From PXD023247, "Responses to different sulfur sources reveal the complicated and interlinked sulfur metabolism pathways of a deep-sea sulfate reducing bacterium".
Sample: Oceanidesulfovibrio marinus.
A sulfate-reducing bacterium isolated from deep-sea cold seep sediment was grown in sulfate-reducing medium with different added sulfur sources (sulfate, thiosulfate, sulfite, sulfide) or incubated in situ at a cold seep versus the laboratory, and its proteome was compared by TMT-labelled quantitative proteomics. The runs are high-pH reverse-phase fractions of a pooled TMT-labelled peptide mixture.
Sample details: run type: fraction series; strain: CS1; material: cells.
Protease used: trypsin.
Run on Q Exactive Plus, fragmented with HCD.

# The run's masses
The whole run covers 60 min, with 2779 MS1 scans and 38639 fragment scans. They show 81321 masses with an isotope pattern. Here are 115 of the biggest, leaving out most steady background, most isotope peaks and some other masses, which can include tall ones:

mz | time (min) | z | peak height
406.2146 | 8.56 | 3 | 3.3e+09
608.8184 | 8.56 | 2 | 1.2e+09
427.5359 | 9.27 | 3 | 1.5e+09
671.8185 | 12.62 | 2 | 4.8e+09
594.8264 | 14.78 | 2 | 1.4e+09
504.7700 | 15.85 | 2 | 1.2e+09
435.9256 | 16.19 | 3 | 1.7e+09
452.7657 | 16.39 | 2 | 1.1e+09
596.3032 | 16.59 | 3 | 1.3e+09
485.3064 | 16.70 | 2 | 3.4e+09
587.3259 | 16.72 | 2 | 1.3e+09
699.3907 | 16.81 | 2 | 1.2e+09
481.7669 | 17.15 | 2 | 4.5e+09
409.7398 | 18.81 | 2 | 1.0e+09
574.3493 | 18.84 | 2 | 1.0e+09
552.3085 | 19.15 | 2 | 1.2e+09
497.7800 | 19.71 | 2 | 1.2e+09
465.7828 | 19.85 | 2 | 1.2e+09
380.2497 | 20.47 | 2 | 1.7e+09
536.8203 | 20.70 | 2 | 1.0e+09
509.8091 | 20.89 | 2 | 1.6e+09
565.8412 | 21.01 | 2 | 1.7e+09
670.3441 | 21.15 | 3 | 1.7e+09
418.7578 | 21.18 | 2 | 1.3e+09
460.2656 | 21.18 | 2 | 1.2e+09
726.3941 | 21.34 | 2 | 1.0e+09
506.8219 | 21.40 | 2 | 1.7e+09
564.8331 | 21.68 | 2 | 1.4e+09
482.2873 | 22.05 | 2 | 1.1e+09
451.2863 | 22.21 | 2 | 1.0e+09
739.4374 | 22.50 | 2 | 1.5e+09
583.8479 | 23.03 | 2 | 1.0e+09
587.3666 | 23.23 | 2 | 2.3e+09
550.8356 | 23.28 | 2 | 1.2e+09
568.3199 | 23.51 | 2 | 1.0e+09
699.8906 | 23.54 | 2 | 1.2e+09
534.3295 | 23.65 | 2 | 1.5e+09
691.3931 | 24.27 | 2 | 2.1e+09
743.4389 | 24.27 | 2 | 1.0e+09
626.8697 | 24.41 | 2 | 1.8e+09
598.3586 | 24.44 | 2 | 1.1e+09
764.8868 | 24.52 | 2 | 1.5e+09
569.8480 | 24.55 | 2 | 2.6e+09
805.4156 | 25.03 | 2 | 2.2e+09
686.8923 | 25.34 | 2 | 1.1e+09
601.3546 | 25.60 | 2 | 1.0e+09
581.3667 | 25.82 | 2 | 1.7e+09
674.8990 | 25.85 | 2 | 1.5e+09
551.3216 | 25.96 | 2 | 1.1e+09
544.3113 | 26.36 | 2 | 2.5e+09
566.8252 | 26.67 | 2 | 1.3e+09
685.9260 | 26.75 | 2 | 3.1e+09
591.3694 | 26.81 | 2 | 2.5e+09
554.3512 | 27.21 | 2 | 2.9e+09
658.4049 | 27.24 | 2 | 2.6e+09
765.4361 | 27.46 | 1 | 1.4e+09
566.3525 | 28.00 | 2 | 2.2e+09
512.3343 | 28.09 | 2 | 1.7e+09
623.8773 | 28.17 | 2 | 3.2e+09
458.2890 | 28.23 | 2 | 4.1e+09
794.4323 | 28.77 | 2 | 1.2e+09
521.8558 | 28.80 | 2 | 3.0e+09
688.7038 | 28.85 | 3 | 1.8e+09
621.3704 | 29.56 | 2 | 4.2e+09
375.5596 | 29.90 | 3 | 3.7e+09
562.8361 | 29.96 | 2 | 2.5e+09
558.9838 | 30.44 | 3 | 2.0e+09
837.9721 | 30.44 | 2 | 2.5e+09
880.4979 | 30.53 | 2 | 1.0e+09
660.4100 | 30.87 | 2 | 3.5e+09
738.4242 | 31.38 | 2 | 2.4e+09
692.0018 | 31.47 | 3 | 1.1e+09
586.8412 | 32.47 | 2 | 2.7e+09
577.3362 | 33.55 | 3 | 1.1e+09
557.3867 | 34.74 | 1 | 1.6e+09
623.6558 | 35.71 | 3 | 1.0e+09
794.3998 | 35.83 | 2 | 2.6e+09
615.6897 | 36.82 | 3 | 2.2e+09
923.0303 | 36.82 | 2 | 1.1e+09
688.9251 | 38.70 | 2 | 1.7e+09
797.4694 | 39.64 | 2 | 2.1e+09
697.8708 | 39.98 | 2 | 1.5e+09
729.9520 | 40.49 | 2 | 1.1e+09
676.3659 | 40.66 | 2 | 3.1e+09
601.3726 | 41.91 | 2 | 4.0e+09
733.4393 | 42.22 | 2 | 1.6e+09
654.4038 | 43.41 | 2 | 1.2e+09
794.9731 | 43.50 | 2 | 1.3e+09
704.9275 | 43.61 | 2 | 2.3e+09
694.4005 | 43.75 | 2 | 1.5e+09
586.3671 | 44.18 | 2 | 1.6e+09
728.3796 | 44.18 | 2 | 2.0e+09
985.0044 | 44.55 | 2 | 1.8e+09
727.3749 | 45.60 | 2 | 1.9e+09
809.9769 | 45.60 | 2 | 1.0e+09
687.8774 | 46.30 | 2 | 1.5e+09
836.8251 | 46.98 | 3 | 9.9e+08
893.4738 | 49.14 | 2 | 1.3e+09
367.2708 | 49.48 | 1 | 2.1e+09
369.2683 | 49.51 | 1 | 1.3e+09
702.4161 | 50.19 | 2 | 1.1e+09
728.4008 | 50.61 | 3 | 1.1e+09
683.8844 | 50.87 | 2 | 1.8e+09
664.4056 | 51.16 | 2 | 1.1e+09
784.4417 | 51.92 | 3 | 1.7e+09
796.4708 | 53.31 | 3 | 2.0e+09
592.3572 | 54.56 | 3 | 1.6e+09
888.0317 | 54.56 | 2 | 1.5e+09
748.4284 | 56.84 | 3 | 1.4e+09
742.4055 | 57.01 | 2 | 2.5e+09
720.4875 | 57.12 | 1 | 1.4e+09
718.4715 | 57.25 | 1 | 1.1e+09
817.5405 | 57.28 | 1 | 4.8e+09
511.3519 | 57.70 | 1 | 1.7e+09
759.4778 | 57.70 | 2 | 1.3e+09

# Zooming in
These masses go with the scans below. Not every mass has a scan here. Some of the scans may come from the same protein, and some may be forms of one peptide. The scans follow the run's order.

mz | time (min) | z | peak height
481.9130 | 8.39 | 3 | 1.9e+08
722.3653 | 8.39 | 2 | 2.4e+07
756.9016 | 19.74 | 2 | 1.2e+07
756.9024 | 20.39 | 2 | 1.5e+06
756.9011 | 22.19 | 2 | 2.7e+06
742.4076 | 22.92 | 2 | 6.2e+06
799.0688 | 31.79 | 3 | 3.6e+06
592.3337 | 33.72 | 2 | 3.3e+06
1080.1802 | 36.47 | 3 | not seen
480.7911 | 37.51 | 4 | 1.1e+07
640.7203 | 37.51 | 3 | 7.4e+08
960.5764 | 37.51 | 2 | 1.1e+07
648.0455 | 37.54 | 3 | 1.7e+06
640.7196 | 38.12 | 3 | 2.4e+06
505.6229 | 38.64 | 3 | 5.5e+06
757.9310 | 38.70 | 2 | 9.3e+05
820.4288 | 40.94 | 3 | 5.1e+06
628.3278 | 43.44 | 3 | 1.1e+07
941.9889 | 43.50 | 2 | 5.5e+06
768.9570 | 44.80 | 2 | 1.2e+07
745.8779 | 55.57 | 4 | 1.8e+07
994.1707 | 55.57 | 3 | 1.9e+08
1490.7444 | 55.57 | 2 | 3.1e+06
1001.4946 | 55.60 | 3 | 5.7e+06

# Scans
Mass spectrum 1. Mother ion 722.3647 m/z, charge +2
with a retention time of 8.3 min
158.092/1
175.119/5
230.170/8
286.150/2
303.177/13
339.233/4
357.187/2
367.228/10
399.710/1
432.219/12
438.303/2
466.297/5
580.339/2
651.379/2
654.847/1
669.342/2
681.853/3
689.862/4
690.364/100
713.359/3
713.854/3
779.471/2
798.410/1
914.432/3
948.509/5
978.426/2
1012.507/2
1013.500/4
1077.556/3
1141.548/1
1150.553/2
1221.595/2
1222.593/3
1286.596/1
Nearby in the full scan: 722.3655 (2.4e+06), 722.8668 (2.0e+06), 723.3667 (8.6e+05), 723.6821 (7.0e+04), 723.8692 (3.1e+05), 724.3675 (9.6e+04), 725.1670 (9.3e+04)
Peptide call: [+229.1629]-HVNAM[+15.9949]VDEQR
Match probability: 99%
Source protein: Trigger factor (tig, A0A6P1ZGE1)
Fragment matches:
158.092 y1-NH3
175.119 y1
230.170 tag ion
286.150 y2-NH3
303.177 y2
339.233 a1
367.228 b1
399.710 b5(2+)
432.219 y3
438.303 a2
466.297 b2
580.339 b3
651.379 b4
690.364 p-CH4SO(2+)
713.359 p-H2O(2+)
713.854 p-NH3(2+)
798.410 b5
914.432 y8-CH4SO
948.509 b7-CH4SO
978.426 y8
1012.507 b7
1013.500 y9-CH4SO
1077.556 b8-CH4SO
1141.548 b8

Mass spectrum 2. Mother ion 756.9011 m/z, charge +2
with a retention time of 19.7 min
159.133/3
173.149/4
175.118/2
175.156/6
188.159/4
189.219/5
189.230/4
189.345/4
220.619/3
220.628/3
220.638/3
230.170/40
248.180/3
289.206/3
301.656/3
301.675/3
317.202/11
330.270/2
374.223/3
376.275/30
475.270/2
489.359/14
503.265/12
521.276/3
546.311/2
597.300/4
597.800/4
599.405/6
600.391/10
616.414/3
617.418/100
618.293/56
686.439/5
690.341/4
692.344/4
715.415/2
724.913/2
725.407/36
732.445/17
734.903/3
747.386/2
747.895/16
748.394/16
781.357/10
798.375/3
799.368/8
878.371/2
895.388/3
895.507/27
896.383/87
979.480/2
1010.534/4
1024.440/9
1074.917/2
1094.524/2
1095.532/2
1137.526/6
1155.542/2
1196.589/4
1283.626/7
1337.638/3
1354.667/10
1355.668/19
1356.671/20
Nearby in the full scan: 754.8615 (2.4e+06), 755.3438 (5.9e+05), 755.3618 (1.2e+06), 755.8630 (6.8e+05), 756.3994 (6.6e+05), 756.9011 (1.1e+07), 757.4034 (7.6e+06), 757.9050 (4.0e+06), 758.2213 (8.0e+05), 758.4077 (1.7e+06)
Peptide call: [+229.1629]-SGEDYN[+0.9840]QLK[+229.1629]
Match probability: 99%
Source protein: Trigger factor (tig, A0A6P1ZGE1)
Fragment matches:
230.170 tag ion
289.206 a1
317.202 b1
374.223 b2
376.275 y1
475.270 a3
489.359 y2
503.265 b3
599.405 y3-H2O
600.391 y3-NH3
617.418 y3
618.293 b4
715.415 y4-NH3
732.445 y4
747.895 p-H2O(2+)
748.394 p-NH3(2+)
781.357 b5
878.371 b6-H2O
895.507 y5
896.383 b6
1010.534 y6
1024.440 b7
1137.526 b8
1196.589 y8

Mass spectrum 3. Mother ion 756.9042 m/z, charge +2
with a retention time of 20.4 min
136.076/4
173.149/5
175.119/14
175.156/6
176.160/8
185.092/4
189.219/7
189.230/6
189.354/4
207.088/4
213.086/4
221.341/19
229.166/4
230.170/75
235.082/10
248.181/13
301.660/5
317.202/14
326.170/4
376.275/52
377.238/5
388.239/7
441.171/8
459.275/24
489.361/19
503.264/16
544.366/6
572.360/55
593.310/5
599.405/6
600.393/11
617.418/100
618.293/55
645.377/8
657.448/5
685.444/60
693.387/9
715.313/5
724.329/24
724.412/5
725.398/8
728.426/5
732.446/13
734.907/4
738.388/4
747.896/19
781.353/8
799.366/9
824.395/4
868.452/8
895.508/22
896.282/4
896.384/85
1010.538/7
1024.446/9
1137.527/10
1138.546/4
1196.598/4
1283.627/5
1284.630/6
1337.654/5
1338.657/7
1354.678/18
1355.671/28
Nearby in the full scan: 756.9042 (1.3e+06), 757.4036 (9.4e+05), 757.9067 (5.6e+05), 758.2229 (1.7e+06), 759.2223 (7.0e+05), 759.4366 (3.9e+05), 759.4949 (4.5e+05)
Same precursor as scan 2. The peaks in common include that scan's b8, y1, y2, y3, y4, y5, y6 and y8.
Peptide call: [+229.1629]-SGEDYN[+0.9840]QLK[+229.1629]
Match probability: 99%
Source protein: Trigger factor (tig, A0A6P1ZGE1)
Fragment matches:
136.076 immonium Y
230.170 tag ion
317.202 b1
376.275 y1
489.361 y2
503.264 b3
599.405 y3-H2O
600.393 y3-NH3
617.418 y3
618.293 b4
732.446 y4
747.896 p-H2O(2+)
781.353 b5
895.508 y5
896.384 b6
1010.538 y6
1024.446 b7
1137.527 b8
1196.598 y8

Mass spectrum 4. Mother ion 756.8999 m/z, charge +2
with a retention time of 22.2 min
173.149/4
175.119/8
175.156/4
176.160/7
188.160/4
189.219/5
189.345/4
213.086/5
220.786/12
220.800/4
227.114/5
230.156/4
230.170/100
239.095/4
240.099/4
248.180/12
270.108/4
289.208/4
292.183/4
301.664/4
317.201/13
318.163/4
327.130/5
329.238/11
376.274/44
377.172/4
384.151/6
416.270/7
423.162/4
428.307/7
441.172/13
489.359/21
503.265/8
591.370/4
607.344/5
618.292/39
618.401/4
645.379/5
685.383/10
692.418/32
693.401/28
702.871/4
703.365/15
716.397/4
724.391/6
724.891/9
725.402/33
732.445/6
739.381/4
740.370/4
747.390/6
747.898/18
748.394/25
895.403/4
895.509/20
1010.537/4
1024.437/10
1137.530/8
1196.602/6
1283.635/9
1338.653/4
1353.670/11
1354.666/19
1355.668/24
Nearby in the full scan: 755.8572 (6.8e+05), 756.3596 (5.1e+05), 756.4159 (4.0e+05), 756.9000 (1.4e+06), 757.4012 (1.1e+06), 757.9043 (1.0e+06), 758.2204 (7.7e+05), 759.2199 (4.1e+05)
Same precursor as scan 2, but 3 min later. A modification may sit on another residue here, which would move the fragments between the two sites. Shared peaks include that scan's b7, b8, y1, y2, y4, y5, y6 and y8.
Peptide call: [+229.1629]-SGEDYNQ[+0.9840]LK[+229.1629]
Match probability: 99%
Source protein: Trigger factor (tig, A0A6P1ZGE1)
Fragment matches:
230.170 tag ion
289.208 a1
317.201 b1
376.274 y1
489.359 y2
503.265 b3
618.292 b4
618.401 y3
732.445 y4
747.898 p-H2O(2+)
748.394 p-NH3(2+)
895.403 b6
895.509 y5
1010.537 y6
1024.437 b7
1137.530 b8
1196.602 y8

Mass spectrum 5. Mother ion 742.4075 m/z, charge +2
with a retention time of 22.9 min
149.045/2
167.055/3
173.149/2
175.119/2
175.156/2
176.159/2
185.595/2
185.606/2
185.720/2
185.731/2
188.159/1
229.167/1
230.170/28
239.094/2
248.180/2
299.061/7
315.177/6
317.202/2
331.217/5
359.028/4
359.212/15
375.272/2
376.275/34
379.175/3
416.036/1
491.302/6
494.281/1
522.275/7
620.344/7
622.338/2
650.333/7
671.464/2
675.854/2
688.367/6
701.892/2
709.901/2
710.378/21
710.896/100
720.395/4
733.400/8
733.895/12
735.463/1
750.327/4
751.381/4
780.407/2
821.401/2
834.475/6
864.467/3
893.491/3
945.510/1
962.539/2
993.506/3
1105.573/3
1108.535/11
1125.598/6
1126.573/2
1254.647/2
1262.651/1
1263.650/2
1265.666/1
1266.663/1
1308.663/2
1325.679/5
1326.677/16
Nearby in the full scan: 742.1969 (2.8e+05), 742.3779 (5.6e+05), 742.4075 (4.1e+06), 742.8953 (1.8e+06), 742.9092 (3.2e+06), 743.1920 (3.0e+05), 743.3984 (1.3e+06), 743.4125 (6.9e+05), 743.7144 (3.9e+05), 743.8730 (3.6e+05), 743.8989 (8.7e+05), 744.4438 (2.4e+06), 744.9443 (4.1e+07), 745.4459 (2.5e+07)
Peptide call: [+229.1629]-EYQIAC[+57.0215]NK[+229.1629]
Match probability: 85%
Source protein: Histidine kinase-, DNA gyrase B-, and HSP90-like ATPase (E8L03_11390, A0ABX6NH80)
Fragment matches:
230.170 tag ion
331.217 a1
359.212 b1
376.275 y1
494.281 a2
522.275 b2
622.338 a3
650.333 b3
733.400 p-H2O(2+)
733.895 p-NH3(2+)
834.475 y5
945.510 y6-NH3
962.539 y6
1108.535 b7
1125.598 y7

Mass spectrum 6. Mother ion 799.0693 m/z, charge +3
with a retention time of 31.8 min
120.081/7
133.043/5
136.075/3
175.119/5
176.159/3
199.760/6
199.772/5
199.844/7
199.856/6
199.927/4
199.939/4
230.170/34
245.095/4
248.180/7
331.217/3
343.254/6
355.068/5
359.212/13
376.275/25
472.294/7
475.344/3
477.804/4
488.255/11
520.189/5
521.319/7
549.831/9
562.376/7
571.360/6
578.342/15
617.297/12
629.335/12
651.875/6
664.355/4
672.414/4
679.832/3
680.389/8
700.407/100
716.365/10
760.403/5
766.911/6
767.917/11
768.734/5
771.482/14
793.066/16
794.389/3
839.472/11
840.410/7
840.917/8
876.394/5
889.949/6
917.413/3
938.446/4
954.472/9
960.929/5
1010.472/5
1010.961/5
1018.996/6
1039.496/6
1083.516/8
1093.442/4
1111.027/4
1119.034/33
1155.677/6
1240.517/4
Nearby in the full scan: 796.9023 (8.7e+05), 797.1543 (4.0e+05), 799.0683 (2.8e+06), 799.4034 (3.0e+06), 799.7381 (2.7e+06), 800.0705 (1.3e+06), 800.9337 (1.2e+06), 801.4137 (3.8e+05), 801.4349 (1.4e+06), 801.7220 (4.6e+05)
Peptide call: no peptide assigned

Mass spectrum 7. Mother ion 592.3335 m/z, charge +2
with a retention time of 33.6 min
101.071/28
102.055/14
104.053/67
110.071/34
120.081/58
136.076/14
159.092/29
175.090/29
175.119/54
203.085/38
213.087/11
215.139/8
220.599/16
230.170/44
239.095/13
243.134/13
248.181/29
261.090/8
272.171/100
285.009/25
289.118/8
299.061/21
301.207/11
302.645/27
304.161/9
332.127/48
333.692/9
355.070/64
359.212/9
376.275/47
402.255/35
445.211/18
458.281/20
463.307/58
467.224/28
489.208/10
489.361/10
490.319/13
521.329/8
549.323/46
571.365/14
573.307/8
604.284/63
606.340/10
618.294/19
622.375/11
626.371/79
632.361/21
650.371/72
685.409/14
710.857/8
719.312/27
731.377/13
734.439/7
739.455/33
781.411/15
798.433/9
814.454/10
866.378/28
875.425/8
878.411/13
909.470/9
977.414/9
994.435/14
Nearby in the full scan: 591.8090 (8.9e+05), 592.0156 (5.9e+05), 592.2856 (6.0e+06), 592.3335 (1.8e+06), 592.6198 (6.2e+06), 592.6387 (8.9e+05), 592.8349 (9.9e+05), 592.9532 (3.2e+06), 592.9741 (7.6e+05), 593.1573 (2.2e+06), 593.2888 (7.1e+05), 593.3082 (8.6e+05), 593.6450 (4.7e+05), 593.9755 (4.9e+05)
Peptide call: AMELLYSK[+229.1629]
Match probability: 99%
Source protein: Trigger factor (tig, A0A6P1ZGE1)
Fragment matches:
102.055 immonium E
104.053 immonium M
136.076 immonium Y
175.090 a2
203.085 b2
230.170 tag ion
332.127 b3
376.275 y1
445.211 b4
463.307 y2
626.371 y3
739.455 y4

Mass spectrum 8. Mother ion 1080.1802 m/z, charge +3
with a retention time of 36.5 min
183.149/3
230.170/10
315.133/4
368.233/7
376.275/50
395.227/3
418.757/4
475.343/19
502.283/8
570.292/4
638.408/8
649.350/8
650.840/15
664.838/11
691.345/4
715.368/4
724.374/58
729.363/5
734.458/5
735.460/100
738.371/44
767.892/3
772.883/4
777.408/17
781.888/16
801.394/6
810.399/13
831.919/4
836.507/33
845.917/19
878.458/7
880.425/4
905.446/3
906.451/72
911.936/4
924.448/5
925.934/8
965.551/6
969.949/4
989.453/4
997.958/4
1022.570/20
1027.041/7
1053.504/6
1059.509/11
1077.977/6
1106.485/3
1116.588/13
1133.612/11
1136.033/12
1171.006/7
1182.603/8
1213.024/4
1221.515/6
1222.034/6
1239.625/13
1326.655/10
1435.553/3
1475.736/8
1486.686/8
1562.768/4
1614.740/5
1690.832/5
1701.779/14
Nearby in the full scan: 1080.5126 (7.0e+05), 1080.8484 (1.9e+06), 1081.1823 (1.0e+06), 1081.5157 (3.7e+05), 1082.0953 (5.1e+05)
Peptide call: not identified

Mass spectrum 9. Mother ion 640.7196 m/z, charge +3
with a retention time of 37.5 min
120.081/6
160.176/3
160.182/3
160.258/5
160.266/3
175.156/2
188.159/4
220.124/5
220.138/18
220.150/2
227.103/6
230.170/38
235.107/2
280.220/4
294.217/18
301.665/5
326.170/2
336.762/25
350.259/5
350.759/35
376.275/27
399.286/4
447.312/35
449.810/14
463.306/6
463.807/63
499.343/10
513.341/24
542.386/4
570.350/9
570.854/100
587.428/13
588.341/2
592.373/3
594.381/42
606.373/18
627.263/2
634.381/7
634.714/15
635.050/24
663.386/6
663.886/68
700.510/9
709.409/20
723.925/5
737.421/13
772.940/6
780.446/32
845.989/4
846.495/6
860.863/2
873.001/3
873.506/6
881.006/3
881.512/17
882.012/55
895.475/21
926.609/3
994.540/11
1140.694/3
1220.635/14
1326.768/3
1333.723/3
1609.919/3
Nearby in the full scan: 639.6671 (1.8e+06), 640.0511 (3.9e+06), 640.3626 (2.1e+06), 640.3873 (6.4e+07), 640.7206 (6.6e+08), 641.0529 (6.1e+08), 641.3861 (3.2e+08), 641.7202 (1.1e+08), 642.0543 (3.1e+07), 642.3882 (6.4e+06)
Peptide call: [+229.1629]-K[+229.1629]LPEVDADFAK[+229.1629]
Match probability: 99%
Source protein: Trigger factor (tig, A0A6P1ZGE1)
Fragment matches:
120.081 immonium F
227.103 internal PE
230.170 tag ion
294.217 b1(2+)
326.170 internal PEV
350.759 b2(2+)
376.275 y1
399.286 b3(2+)
447.312 y2
463.807 b4(2+)
513.341 b5(2+)
570.854 b6(2+)
587.428 b1
594.381 y3
606.373 b7(2+)
627.263 internal PEVDAD
634.714 p-H2O(3+)
635.050 p-H2O(3+) M+1
663.886 b8(2+)
700.510 b2
709.409 y4
737.421 b9(2+)
772.940 b10(2+)
780.446 y5
895.475 y6
926.609 b4
994.540 y7
1140.694 b6
1220.635 y9
1326.768 b8
1333.723 y10

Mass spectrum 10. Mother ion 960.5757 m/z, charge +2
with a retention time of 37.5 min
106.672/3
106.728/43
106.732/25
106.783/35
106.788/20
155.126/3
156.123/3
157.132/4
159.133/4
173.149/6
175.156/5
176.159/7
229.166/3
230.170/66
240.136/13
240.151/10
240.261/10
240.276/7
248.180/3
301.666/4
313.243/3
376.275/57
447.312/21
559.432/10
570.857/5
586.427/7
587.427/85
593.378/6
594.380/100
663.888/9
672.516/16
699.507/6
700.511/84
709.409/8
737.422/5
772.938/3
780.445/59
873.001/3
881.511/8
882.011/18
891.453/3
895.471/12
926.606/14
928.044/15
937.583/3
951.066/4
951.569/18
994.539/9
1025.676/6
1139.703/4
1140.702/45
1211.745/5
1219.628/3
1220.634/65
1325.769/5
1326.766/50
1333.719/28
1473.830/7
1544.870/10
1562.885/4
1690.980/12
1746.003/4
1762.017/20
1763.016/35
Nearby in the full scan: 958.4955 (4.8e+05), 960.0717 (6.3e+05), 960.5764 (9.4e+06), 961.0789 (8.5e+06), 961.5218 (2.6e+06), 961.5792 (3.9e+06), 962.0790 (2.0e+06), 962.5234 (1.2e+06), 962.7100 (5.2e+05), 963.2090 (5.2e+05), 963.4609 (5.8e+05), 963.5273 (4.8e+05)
Same neutral mass as scan 9, at another charge and at about the same time. Shared peaks include that scan's y2, y3, y4, y5, y6, y7, y9 and y10.
Peptide call: [+229.1629]-K[+229.1629]LPEVDADFAK[+229.1629]
Match probability: 99%
Source protein: Trigger factor (tig, A0A6P1ZGE1)
Fragment matches:
230.170 tag ion
376.275 y1
447.312 y2
559.432 a1
570.857 b6(2+)
587.427 b1
594.380 y3
663.888 b8(2+)
672.516 a2
700.511 b2
709.409 y4
737.422 b9(2+)
772.938 b10(2+)
780.445 y5
895.471 y6
926.606 b4
951.569 p-H2O(2+)
994.539 y7
1025.676 b5
1140.702 b6
1211.745 b7
1220.634 y9
1326.766 b8
1333.719 y10
1473.830 b9
1544.870 b10

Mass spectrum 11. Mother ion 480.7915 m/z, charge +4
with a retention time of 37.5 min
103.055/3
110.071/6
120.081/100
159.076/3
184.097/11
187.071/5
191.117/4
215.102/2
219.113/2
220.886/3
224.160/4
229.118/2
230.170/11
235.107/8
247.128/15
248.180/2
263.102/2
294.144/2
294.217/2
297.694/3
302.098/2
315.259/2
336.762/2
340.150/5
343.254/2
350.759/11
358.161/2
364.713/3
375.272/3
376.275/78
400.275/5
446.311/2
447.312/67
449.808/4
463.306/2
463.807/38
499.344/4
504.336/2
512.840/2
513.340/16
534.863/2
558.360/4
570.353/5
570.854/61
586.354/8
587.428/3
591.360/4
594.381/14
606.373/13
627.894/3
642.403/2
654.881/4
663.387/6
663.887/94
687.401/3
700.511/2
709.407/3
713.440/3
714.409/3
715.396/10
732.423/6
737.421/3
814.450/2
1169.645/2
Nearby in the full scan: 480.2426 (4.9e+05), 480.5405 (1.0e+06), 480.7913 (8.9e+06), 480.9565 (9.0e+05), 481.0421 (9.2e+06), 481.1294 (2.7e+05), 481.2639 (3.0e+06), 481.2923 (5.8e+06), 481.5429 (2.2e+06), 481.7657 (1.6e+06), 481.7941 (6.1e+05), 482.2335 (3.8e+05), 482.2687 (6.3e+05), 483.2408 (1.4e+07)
The same neutral mass as scan 10, at another charge and at about the same time. Recurring here: that scan's b2, b6(2+), b8(2+), b9(2+), y1, y2, y3 and y4.
Peptide call: [+229.1629]-K[+229.1629]LPEVDADFAK[+229.1629]
Match probability: 99%
Source protein: Trigger factor (tig, A0A6P1ZGE1)
Fragment matches:
120.081 immonium F
159.076 internal DA-CO
187.071 internal DA
191.117 internal FA-CO
215.102 internal VD
219.113 internal FA
224.160 y2(2+)
229.118 internal EV
230.170 tag ion
235.107 internal DF-CO
263.102 internal DF
294.217 b1(2+)
297.694 y3(2+)
302.098 internal DAD
350.759 b2(2+)
376.275 y1
447.312 y2
463.807 b4(2+)
504.336 b5-H2O(2+)
513.340 b5(2+)
570.854 b6(2+)
587.428 b1
594.381 y3
606.373 b7(2+)
654.881 b8-H2O(2+)
663.887 b8(2+)
700.511 b2
709.407 y4
737.421 b9(2+)

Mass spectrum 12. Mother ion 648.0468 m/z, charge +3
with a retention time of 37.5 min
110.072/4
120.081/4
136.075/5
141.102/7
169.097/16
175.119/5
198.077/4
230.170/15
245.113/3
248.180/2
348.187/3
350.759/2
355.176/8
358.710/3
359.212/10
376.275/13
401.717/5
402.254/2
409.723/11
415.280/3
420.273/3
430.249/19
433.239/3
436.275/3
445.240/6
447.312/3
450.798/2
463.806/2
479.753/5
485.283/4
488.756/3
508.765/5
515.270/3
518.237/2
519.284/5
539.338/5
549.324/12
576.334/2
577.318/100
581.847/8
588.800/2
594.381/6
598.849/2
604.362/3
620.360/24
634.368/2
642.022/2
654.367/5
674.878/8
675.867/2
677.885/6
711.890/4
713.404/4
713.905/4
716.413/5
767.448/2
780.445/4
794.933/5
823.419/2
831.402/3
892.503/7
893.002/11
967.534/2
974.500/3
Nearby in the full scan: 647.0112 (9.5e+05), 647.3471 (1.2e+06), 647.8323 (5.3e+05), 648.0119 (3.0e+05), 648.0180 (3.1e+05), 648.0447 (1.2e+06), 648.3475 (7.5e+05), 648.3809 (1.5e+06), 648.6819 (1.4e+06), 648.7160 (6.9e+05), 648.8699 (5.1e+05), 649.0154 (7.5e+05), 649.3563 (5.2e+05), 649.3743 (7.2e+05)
Peptide call: [+229.1629]-K[+229.1629]LPEVDADFAK[+229.1629] with a sodium ion in place of a proton (+21.982 Da) (unlocalised)
Match probability: 40%
Source protein: Trigger factor (tig, A0A6P1ZGE1), if the peptide is right
Fragment matches:
120.081 immonium F
230.170 tag ion
350.759 b2(2+)
376.275 y1
447.312 y2
463.806 b4(2+)
508.765 y7(2+)
581.847 b6(2+)
594.381 y3
674.878 b8(2+)
780.445 y5

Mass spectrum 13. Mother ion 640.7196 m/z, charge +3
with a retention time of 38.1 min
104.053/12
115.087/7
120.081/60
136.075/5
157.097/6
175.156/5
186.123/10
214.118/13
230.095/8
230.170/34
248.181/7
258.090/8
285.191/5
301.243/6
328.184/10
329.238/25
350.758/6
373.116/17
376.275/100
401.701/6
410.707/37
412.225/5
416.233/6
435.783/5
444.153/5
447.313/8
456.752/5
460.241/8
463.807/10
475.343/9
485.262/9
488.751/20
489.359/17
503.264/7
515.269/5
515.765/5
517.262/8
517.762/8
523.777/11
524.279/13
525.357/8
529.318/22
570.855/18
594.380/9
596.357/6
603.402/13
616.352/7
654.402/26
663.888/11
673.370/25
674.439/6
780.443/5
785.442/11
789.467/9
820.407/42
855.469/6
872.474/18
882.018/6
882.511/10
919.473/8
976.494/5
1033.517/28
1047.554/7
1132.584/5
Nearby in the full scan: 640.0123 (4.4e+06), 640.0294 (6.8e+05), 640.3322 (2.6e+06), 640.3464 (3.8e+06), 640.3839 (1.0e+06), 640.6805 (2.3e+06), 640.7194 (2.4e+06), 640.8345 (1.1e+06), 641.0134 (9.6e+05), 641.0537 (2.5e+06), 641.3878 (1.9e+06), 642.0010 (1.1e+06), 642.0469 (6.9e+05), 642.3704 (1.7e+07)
The same precursor as scan 9. The peaks in common include scan 9's b2(2+), b4(2+), b6(2+), b8(2+), y1, y2, y3 and y5.
Peptide call: [+229.1629]-K[+229.1629]LPEVDADFAK[+229.1629]
Match probability: 99%
Source protein: Trigger factor (tig, A0A6P1ZGE1)
Fragment matches:
120.081 immonium F
230.170 tag ion
350.758 b2(2+)
376.275 y1
447.313 y2
463.807 b4(2+)
570.855 b6(2+)
594.380 y3
663.888 b8(2+)
780.443 y5
Looks chimeric with: [+229.1629]-VPVEMSPC[+57.0215]DANIK[+229.1629] (3+, m/z 640.01): y2 489.359, b3 525.357, y3 603.402, b4 654.402, y4 674.439, b5 785.442, y5 789.467, b6 872.474

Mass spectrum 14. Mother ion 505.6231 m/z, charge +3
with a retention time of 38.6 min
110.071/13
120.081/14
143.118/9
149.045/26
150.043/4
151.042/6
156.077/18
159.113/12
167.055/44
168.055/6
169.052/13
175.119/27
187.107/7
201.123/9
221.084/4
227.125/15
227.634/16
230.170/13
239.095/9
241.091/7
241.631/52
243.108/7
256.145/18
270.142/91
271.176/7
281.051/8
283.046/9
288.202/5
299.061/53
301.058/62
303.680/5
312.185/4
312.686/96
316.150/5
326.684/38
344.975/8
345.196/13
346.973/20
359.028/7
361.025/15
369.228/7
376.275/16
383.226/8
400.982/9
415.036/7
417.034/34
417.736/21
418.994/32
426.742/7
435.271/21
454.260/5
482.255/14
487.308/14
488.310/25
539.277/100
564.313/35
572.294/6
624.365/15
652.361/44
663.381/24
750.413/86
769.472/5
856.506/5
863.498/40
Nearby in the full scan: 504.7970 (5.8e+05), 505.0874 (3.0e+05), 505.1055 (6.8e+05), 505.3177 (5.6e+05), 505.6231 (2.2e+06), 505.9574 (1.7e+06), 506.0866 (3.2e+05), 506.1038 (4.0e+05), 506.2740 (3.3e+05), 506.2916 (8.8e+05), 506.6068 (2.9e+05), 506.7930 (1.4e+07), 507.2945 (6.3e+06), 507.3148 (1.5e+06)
Peptide call: [+229.1629]-DHGIISVEFIR
Match probability: 99%
Source protein: Histidine kinase-, DNA gyrase B-, and HSP90-like ATPase (E8L03_11390, A0ABX6NH80)
Fragment matches:
110.071 immonium H
120.081 immonium F
159.113 internal SV-CO
175.119 y1
187.107 internal SV
201.123 internal IS
230.170 tag ion
241.631 b2(2+)
270.142 b3(2+)
271.176 y2-NH3
288.202 y2
316.150 internal SVE
326.684 b4(2+)
345.196 b1
383.226 b5(2+)
417.736 b6-H2O(2+)
426.742 b6(2+)
435.271 y3
454.260 a2
482.255 b2
539.277 b3
564.313 y4
624.365 a4
652.361 b4
663.381 y5
750.413 y6
863.498 y7

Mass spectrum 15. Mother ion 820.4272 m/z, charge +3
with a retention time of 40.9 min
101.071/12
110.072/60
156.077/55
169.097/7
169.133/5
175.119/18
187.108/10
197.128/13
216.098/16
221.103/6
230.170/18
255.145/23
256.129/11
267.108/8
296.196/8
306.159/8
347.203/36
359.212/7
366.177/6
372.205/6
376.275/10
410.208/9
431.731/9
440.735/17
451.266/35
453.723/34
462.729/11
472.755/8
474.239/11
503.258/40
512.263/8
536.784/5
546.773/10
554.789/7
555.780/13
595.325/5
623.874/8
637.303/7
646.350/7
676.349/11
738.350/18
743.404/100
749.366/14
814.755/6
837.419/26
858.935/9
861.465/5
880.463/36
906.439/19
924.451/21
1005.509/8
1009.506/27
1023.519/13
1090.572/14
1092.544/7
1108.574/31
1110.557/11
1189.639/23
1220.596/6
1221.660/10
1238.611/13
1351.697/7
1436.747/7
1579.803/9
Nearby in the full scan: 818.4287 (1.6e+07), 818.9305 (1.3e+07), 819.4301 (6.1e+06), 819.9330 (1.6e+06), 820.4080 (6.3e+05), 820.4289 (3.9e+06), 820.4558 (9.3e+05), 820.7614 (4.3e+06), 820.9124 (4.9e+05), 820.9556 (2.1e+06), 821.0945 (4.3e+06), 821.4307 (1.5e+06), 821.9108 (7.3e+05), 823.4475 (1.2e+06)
Peptide call: none found

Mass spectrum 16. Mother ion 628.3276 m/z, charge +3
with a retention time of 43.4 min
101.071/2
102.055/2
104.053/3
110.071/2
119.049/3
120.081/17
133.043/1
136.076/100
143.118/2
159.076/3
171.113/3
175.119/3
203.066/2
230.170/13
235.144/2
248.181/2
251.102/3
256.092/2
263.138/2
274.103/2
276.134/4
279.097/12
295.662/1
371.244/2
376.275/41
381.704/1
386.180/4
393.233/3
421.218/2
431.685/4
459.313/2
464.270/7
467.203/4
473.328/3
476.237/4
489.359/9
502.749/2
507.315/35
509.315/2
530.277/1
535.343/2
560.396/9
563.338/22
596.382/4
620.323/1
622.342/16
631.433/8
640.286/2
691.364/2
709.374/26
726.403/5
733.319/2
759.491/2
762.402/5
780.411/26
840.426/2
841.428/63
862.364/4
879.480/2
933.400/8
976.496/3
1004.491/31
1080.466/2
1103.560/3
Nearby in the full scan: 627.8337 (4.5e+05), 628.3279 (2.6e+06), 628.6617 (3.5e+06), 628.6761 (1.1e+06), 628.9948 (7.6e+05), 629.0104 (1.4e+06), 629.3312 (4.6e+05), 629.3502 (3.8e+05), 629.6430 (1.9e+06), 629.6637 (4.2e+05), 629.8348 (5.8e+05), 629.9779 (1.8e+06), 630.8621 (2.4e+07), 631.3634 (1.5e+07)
Peptide call: [+229.1629]-YAVYDYVASDMK[+229.1629]
Match probability: 99%
Source protein: Histidine kinase-, DNA gyrase B-, and HSP90-like ATPase (E8L03_11390, A0ABX6NH80)
Fragment matches:
104.053 immonium M
136.076 immonium Y
143.118 internal AV-CO
159.076 internal AS
171.113 internal AV
203.066 internal SD
230.170 tag ion
235.144 internal VY-CO
251.102 internal YD-CO
256.092 internal ASD-H2O
263.138 internal VY
274.103 internal ASD
279.097 internal YD
376.275 y1
381.704 y5-H2O(2+)
393.233 b1
464.270 b2
507.315 y2
535.343 a3
563.338 b3
622.342 y3
691.364 y4-H2O
709.374 y4
726.403 b4
762.402 y5-H2O
780.411 y5
841.428 b5
879.480 y6
976.496 a6
1004.491 b6
1103.560 b7

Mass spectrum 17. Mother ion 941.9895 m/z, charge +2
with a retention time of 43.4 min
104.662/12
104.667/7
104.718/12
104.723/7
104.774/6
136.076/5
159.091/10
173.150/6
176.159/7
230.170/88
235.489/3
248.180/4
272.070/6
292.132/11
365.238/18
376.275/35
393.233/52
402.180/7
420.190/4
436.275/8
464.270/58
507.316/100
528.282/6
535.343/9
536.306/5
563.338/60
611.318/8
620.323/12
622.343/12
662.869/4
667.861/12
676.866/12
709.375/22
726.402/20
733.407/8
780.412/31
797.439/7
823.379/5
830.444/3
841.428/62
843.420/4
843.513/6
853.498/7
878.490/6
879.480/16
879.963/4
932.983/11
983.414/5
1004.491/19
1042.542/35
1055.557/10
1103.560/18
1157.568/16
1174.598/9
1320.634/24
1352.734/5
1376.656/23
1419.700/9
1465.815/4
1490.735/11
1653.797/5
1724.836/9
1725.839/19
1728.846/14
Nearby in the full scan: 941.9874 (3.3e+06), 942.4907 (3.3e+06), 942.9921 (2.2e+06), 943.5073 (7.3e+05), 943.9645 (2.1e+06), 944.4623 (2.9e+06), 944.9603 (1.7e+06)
The same neutral mass as scan 16, at another charge and at about the same time. Shared peaks include scan 16's b6, b7, y1, y2, y3, y4, y5 and y6.
Peptide call: [+229.1629]-YAVYDYVASDMK[+229.1629]
Match probability: 99%
Source protein: Histidine kinase-, DNA gyrase B-, and HSP90-like ATPase (E8L03_11390, A0ABX6NH80)
Fragment matches:
136.076 immonium Y
230.170 tag ion
365.238 a1
376.275 y1
393.233 b1
436.275 a2
464.270 b2
507.316 y2
535.343 a3
563.338 b3
622.343 y3
709.375 y4
726.402 b4
780.412 y5
841.428 b5
879.480 y6
932.983 p-H2O(2+)
1004.491 b6
1042.542 y7
1103.560 b7
1157.568 y8
1174.598 b8
1320.634 y9
1376.656 b10
1419.700 y10
1490.735 y11

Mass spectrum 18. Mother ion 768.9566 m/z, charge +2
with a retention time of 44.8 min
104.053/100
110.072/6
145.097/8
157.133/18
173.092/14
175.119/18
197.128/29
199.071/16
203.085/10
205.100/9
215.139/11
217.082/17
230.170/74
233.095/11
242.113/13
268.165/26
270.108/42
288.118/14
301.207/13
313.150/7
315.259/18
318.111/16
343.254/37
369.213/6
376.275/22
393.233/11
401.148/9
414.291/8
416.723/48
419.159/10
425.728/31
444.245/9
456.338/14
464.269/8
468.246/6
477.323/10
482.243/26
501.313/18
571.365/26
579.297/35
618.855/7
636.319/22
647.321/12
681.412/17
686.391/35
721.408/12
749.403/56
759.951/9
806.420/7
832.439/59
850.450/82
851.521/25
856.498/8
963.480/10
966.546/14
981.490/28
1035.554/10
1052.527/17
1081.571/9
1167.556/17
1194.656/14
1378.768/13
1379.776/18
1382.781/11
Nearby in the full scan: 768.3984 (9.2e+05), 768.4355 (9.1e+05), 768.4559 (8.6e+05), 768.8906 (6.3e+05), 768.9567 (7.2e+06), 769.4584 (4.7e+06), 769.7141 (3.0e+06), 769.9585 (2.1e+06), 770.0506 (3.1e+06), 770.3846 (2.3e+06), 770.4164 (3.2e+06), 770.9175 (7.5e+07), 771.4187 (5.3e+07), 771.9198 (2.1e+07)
Peptide call: [+229.1629]-IIDN[+0.9840]GIGFTK[+229.1629]
Match probability: 99%
Source protein: Histidine kinase-, DNA gyrase B-, and HSP90-like ATPase (E8L03_11390, A0ABX6NH80)
Fragment matches:
230.170 tag ion
315.259 a1
343.254 b1
376.275 y1
456.338 b2
477.323 y2
571.365 b3
681.412 y4
686.391 b4
759.951 p-H2O(2+)
851.521 y6
856.498 b6
966.546 y7
1081.571 y8
1194.656 y9

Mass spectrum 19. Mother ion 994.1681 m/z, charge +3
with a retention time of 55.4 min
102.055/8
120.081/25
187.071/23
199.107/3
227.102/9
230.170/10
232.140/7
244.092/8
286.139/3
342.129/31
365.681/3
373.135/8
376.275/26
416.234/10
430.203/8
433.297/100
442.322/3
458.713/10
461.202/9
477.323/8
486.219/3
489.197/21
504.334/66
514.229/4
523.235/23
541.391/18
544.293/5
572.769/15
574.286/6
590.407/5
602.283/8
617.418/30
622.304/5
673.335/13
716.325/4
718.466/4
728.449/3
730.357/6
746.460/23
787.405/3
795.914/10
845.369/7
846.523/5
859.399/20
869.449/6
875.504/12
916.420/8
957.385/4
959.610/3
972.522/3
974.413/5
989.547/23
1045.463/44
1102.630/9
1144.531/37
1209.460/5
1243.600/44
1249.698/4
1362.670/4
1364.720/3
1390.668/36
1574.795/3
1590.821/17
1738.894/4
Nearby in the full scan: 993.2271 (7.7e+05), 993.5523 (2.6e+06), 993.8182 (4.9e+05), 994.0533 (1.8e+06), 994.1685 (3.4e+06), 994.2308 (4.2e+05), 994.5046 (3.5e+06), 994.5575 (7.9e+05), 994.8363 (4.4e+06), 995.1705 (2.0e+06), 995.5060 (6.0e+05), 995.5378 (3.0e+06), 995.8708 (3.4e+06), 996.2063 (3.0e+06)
Peptide call: [+229.1629]-ADQEGEGEVVFPEDFLNEELAGK[+229.1629]
Match probability: 99%
Source protein: Trigger factor (tig, A0A6P1ZGE1)
Fragment matches:
102.055 immonium E
120.081 immonium F
187.071 internal EG
199.107 internal PE-CO
227.102 internal PE
230.170 tag ion
244.092 internal DQ
286.139 internal GEV
342.129 internal PED
373.135 internal DQE
376.275 y1
416.234 b2
433.297 y2
486.219 internal LNEE
489.197 internal FPED
504.334 y3
544.293 b3
602.283 internal PEDFL
617.418 y4
673.335 b4
716.325 internal PEDFLN
728.449 y5-H2O
730.357 b5
746.460 y5
787.405 y12-NH3(2+)
795.914 y12(2+)
859.399 b6
869.449 y13(2+)
875.504 y6
916.420 b7
972.522 y7-NH3
989.547 y7
1045.463 b8
1102.630 y8
1144.531 b9
1243.600 b10
1249.698 y9
1362.670 a11
1364.720 y10
1390.668 b11
1590.821 y12

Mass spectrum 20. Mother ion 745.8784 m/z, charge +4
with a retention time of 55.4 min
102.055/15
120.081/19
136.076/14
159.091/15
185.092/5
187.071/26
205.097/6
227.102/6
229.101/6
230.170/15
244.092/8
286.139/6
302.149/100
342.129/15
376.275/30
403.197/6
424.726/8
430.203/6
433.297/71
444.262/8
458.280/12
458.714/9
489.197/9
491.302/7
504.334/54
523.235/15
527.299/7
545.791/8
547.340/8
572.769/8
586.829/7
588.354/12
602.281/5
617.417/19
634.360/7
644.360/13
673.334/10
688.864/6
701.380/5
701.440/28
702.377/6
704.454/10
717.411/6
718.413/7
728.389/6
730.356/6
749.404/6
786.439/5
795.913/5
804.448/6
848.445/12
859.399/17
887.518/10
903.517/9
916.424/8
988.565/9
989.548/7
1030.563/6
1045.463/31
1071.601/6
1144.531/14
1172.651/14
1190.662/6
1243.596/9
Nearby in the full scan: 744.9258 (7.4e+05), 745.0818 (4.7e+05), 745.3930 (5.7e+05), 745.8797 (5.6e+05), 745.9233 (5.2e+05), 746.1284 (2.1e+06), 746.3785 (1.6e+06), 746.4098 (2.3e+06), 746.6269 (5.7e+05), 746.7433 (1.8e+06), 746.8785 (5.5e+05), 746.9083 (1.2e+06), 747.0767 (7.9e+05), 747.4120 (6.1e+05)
The same neutral mass as scan 19, in a different charge state and at about the same time. The peaks in common include scan 19's b9, b10, y1, y2, y3, y4, y7 and y12(2+).
Peptide call: [+229.1629]-ADQEGEGEVVFPEDFLNEELAGK[+229.1629]
Match probability: 99%
Source protein: Trigger factor (tig, A0A6P1ZGE1)
Fragment matches:
102.055 immonium E
120.081 immonium F
230.170 tag ion
244.092 internal GEG
286.139 internal GEV
342.129 internal PED
376.275 y1
433.297 y2
489.197 internal FPED
504.334 y3
602.281 internal PEDFL
617.417 y4
673.334 b4
730.356 b5
795.913 y12(2+)
859.399 b6
916.424 b7
989.548 y7
1045.463 b8
1144.531 b9
1243.596 b10
Looks chimeric with: [+229.1629]-MITAGTVPFPMLSDGGGK[+229.1629] (3+, m/z 746.41): y4 547.340, y6 749.404, b6 804.448, b7 903.517

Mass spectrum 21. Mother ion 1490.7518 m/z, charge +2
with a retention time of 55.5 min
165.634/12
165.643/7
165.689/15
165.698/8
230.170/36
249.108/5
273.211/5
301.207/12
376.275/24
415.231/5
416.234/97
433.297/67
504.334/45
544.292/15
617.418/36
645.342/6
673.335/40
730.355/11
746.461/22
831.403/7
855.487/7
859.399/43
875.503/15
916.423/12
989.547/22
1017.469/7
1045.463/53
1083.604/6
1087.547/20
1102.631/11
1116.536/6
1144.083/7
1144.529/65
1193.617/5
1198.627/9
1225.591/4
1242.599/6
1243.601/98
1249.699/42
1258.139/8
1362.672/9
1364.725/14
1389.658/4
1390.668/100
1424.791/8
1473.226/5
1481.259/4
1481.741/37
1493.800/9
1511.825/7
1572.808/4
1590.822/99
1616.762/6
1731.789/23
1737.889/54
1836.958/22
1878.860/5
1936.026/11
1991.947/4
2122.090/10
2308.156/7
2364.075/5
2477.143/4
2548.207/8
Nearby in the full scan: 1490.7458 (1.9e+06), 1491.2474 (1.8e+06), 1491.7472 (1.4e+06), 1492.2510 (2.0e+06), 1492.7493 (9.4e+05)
The same neutral mass as scan 20, at another charge and at about the same time. Shared peaks include that scan's b8, b9, b10, y1, y2, y3, y4 and y7.
Peptide call: [+229.1629]-ADQEGEGEVVFPEDFLNEELAGK[+229.1629]
Match probability: 99%
Source protein: Trigger factor (tig, A0A6P1ZGE1)
Fragment matches:
230.170 tag ion
273.211 a1
301.207 b1
376.275 y1
416.234 b2
433.297 y2
504.334 y3
544.292 b3
617.418 y4
645.342 a4
673.335 b4
730.355 b5
746.461 y5
831.403 a6
859.399 b6
875.503 y6
916.423 b7
989.547 y7
1017.469 a8
1045.463 b8
1102.631 y8
1116.536 a9
1144.529 b9
1225.591 b10-H2O
1243.601 b10
1249.699 y9
1362.672 a11
1364.725 y10
1390.668 b11
1481.741 p-H2O(2+)
1572.808 y12-H2O
1590.822 y12
1616.762 b13
1731.789 b14
1737.889 y13
1836.958 y14
1878.860 b15
1936.026 y15
1991.947 b16
2122.090 y17
2308.156 y19
2364.075 b19
2477.143 b20
2548.207 b21

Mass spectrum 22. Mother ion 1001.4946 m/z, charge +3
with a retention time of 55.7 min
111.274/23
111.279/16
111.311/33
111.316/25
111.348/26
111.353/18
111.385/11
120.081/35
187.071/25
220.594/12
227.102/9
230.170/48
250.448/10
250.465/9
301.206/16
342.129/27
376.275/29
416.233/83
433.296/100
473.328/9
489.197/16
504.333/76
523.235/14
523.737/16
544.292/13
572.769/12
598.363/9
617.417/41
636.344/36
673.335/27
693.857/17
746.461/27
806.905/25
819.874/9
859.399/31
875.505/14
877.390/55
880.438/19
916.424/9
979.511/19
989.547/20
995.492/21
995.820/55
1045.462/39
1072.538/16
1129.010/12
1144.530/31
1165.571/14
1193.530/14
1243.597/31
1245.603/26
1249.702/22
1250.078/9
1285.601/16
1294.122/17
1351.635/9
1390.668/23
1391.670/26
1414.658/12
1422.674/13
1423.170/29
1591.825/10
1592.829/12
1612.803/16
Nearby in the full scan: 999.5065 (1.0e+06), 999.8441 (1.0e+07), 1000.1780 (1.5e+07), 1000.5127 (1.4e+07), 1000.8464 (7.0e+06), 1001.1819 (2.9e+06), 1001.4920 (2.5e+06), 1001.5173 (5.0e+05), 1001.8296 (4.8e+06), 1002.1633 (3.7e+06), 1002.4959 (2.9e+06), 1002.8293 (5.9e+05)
Compared with scan 21, the neutral mass is about 21.97 Da heavier. Shared peaks include scan 21's y1, y2, y3, y4, y5, y6, y7 and y9. Shifted by that mass: that scan's y12 to 1612.803.
Peptide call: [+229.1629]-ADQEGEGEVVFPEDFLNEELAGK[+229.1629] with a sodium ion in place of a proton (+21.982 Da) (unlocalised)
Match probability: 90%
Source protein: Trigger factor (tig, A0A6P1ZGE1)
Fragment matches:
120.081 immonium F
187.071 internal EG
230.170 tag ion
301.206 b1
376.275 y1
416.233 b2
433.296 y2
504.333 y3
544.292 b3
617.417 y4
673.335 b4
746.461 y5
806.905 y12(2+)
859.399 b6
875.505 y6
880.438 y13(2+)
916.424 b7
979.511 y15(2+)
989.547 y7
995.492 p-H2O(3+)
995.820 p-NH3(3+)
1045.462 b8
1072.538 y17(2+)
1144.530 b9
1165.571 y19(2+)
1243.597 b10
1249.702 y9
1285.601 y21-NH3(2+)
1294.122 y21(2+)
1351.635 y22(2+)
1390.668 b11
1391.670 b11 M+1
1612.803 y12

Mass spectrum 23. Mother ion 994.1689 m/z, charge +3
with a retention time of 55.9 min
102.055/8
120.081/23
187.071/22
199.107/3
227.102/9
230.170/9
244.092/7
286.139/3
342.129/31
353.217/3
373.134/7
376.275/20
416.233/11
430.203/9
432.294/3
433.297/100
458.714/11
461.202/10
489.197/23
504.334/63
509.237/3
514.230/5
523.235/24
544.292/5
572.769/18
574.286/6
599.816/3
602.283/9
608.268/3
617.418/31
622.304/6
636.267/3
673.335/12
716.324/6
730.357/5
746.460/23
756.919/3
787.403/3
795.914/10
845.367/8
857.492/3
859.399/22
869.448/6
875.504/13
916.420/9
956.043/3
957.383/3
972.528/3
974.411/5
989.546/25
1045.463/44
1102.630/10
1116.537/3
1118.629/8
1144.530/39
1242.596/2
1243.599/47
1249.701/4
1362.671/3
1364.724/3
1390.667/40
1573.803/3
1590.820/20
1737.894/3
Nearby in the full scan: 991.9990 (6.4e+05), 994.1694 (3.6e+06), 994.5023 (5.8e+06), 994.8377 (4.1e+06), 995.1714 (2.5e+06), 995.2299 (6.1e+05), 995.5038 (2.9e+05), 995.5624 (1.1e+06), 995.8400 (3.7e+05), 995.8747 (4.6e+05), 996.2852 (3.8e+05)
Same neutral mass as scan 20, at another charge and at about the same time. Recurring here: that scan's b9, b10, y1, y2, y3, y4, y7 and y12(2+).
Peptide call: [+229.1629]-ADQEGEGEVVFPEDFLNEELAGK[+229.1629]
Match probability: 99%
Source protein: Trigger factor (tig, A0A6P1ZGE1)
Fragment matches:
102.055 immonium E
120.081 immonium F
187.071 internal EG
199.107 internal PE-CO
227.102 internal PE
230.170 tag ion
244.092 internal DQ
286.139 internal GEV
342.129 internal PED
373.134 internal DQE
376.275 y1
416.233 b2
433.297 y2
489.197 internal FPED
504.334 y3
544.292 b3
602.283 internal PEDFL
617.418 y4
673.335 b4
716.324 internal PEDFLN
730.357 b5
746.460 y5
787.403 y12-NH3(2+)
795.914 y12(2+)
857.492 y6-H2O
859.399 b6
869.448 y13(2+)
875.504 y6
916.420 b7
972.528 y7-NH3
989.546 y7
1045.463 b8
1102.630 y8
1116.537 a9
1144.530 b9
1243.599 b10
1249.701 y9
1362.671 a11
1364.724 y10
1390.667 b11
1573.803 y12-NH3
1590.820 y12
1737.894 y13

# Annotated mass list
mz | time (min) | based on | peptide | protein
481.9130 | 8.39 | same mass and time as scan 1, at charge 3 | [+229.1629]-HVNAM[+15.9949]VDEQR | tig
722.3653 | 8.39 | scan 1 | [+229.1629]-HVNAM[+15.9949]VDEQR | tig
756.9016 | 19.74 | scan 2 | [+229.1629]-SGEDYN[+0.9840]QLK[+229.1629] | tig
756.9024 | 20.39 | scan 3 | [+229.1629]-SGEDYN[+0.9840]QLK[+229.1629] | tig
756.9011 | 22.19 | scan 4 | [+229.1629]-SGEDYNQ[+0.9840]LK[+229.1629] | tig
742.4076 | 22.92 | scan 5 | [+229.1629]-EYQIAC[+57.0215]NK[+229.1629] | Histidine kinase-, DNA gyrase B-, and HSP90-like ATPase (A0ABX6NH80)
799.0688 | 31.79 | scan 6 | unassigned | -
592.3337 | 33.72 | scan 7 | AMELLYSK[+229.1629] | tig
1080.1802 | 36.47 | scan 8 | unassigned | -
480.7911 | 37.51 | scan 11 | [+229.1629]-K[+229.1629]LPEVDADFAK[+229.1629] | tig
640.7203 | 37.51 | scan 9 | [+229.1629]-K[+229.1629]LPEVDADFAK[+229.1629] | tig
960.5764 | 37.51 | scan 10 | [+229.1629]-K[+229.1629]LPEVDADFAK[+229.1629] | tig
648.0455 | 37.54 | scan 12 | [+229.1629]-K[+229.1629]LPEVDADFAK[+229.1629] + a sodium ion in place of a proton (+21.982 Da) (site open) (only a guess) | tig, if the peptide is right
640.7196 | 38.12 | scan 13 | [+229.1629]-K[+229.1629]LPEVDADFAK[+229.1629] | tig
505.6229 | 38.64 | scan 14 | [+229.1629]-DHGIISVEFIR | Histidine kinase-, DNA gyrase B-, and HSP90-like ATPase (A0ABX6NH80)
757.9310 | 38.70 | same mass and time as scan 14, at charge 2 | [+229.1629]-DHGIISVEFIR | Histidine kinase-, DNA gyrase B-, and HSP90-like ATPase (A0ABX6NH80)
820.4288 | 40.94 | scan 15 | unassigned | -
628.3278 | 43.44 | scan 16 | [+229.1629]-YAVYDYVASDMK[+229.1629] | Histidine kinase-, DNA gyrase B-, and HSP90-like ATPase (A0ABX6NH80)
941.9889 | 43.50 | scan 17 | [+229.1629]-YAVYDYVASDMK[+229.1629] | Histidine kinase-, DNA gyrase B-, and HSP90-like ATPase (A0ABX6NH80)
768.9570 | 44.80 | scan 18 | [+229.1629]-IIDN[+0.9840]GIGFTK[+229.1629] | Histidine kinase-, DNA gyrase B-, and HSP90-like ATPase (A0ABX6NH80)
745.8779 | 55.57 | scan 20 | [+229.1629]-ADQEGEGEVVFPEDFLNEELAGK[+229.1629] | tig
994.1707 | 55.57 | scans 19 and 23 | [+229.1629]-ADQEGEGEVVFPEDFLNEELAGK[+229.1629] | tig
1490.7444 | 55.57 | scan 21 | [+229.1629]-ADQEGEGEVVFPEDFLNEELAGK[+229.1629] | tig
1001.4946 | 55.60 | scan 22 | [+229.1629]-ADQEGEGEVVFPEDFLNEELAGK[+229.1629] + a sodium ion in place of a proton (+21.982 Da) (site open) | tig

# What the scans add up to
- Scans 1, 2, 3, 4, 7, 9, 10, 11, 13, 19, 20, 21, 22 and 23: 5 peptides of Trigger factor (tig, A0A6P1ZGE1). These scans cover residues 210-232, 247-257, 312-321, 386-394 and 415-422 of its 451 residues. Scan 12 may belong here too.
- Scans 5, 14, 16, 17 and 18: 4 peptides of Histidine kinase-, DNA gyrase B-, and HSP90-like ATPase (E8L03_11390, A0ABX6NH80). These scans cover residues 48-58, 73-82 and 494-513 of its 656 residues.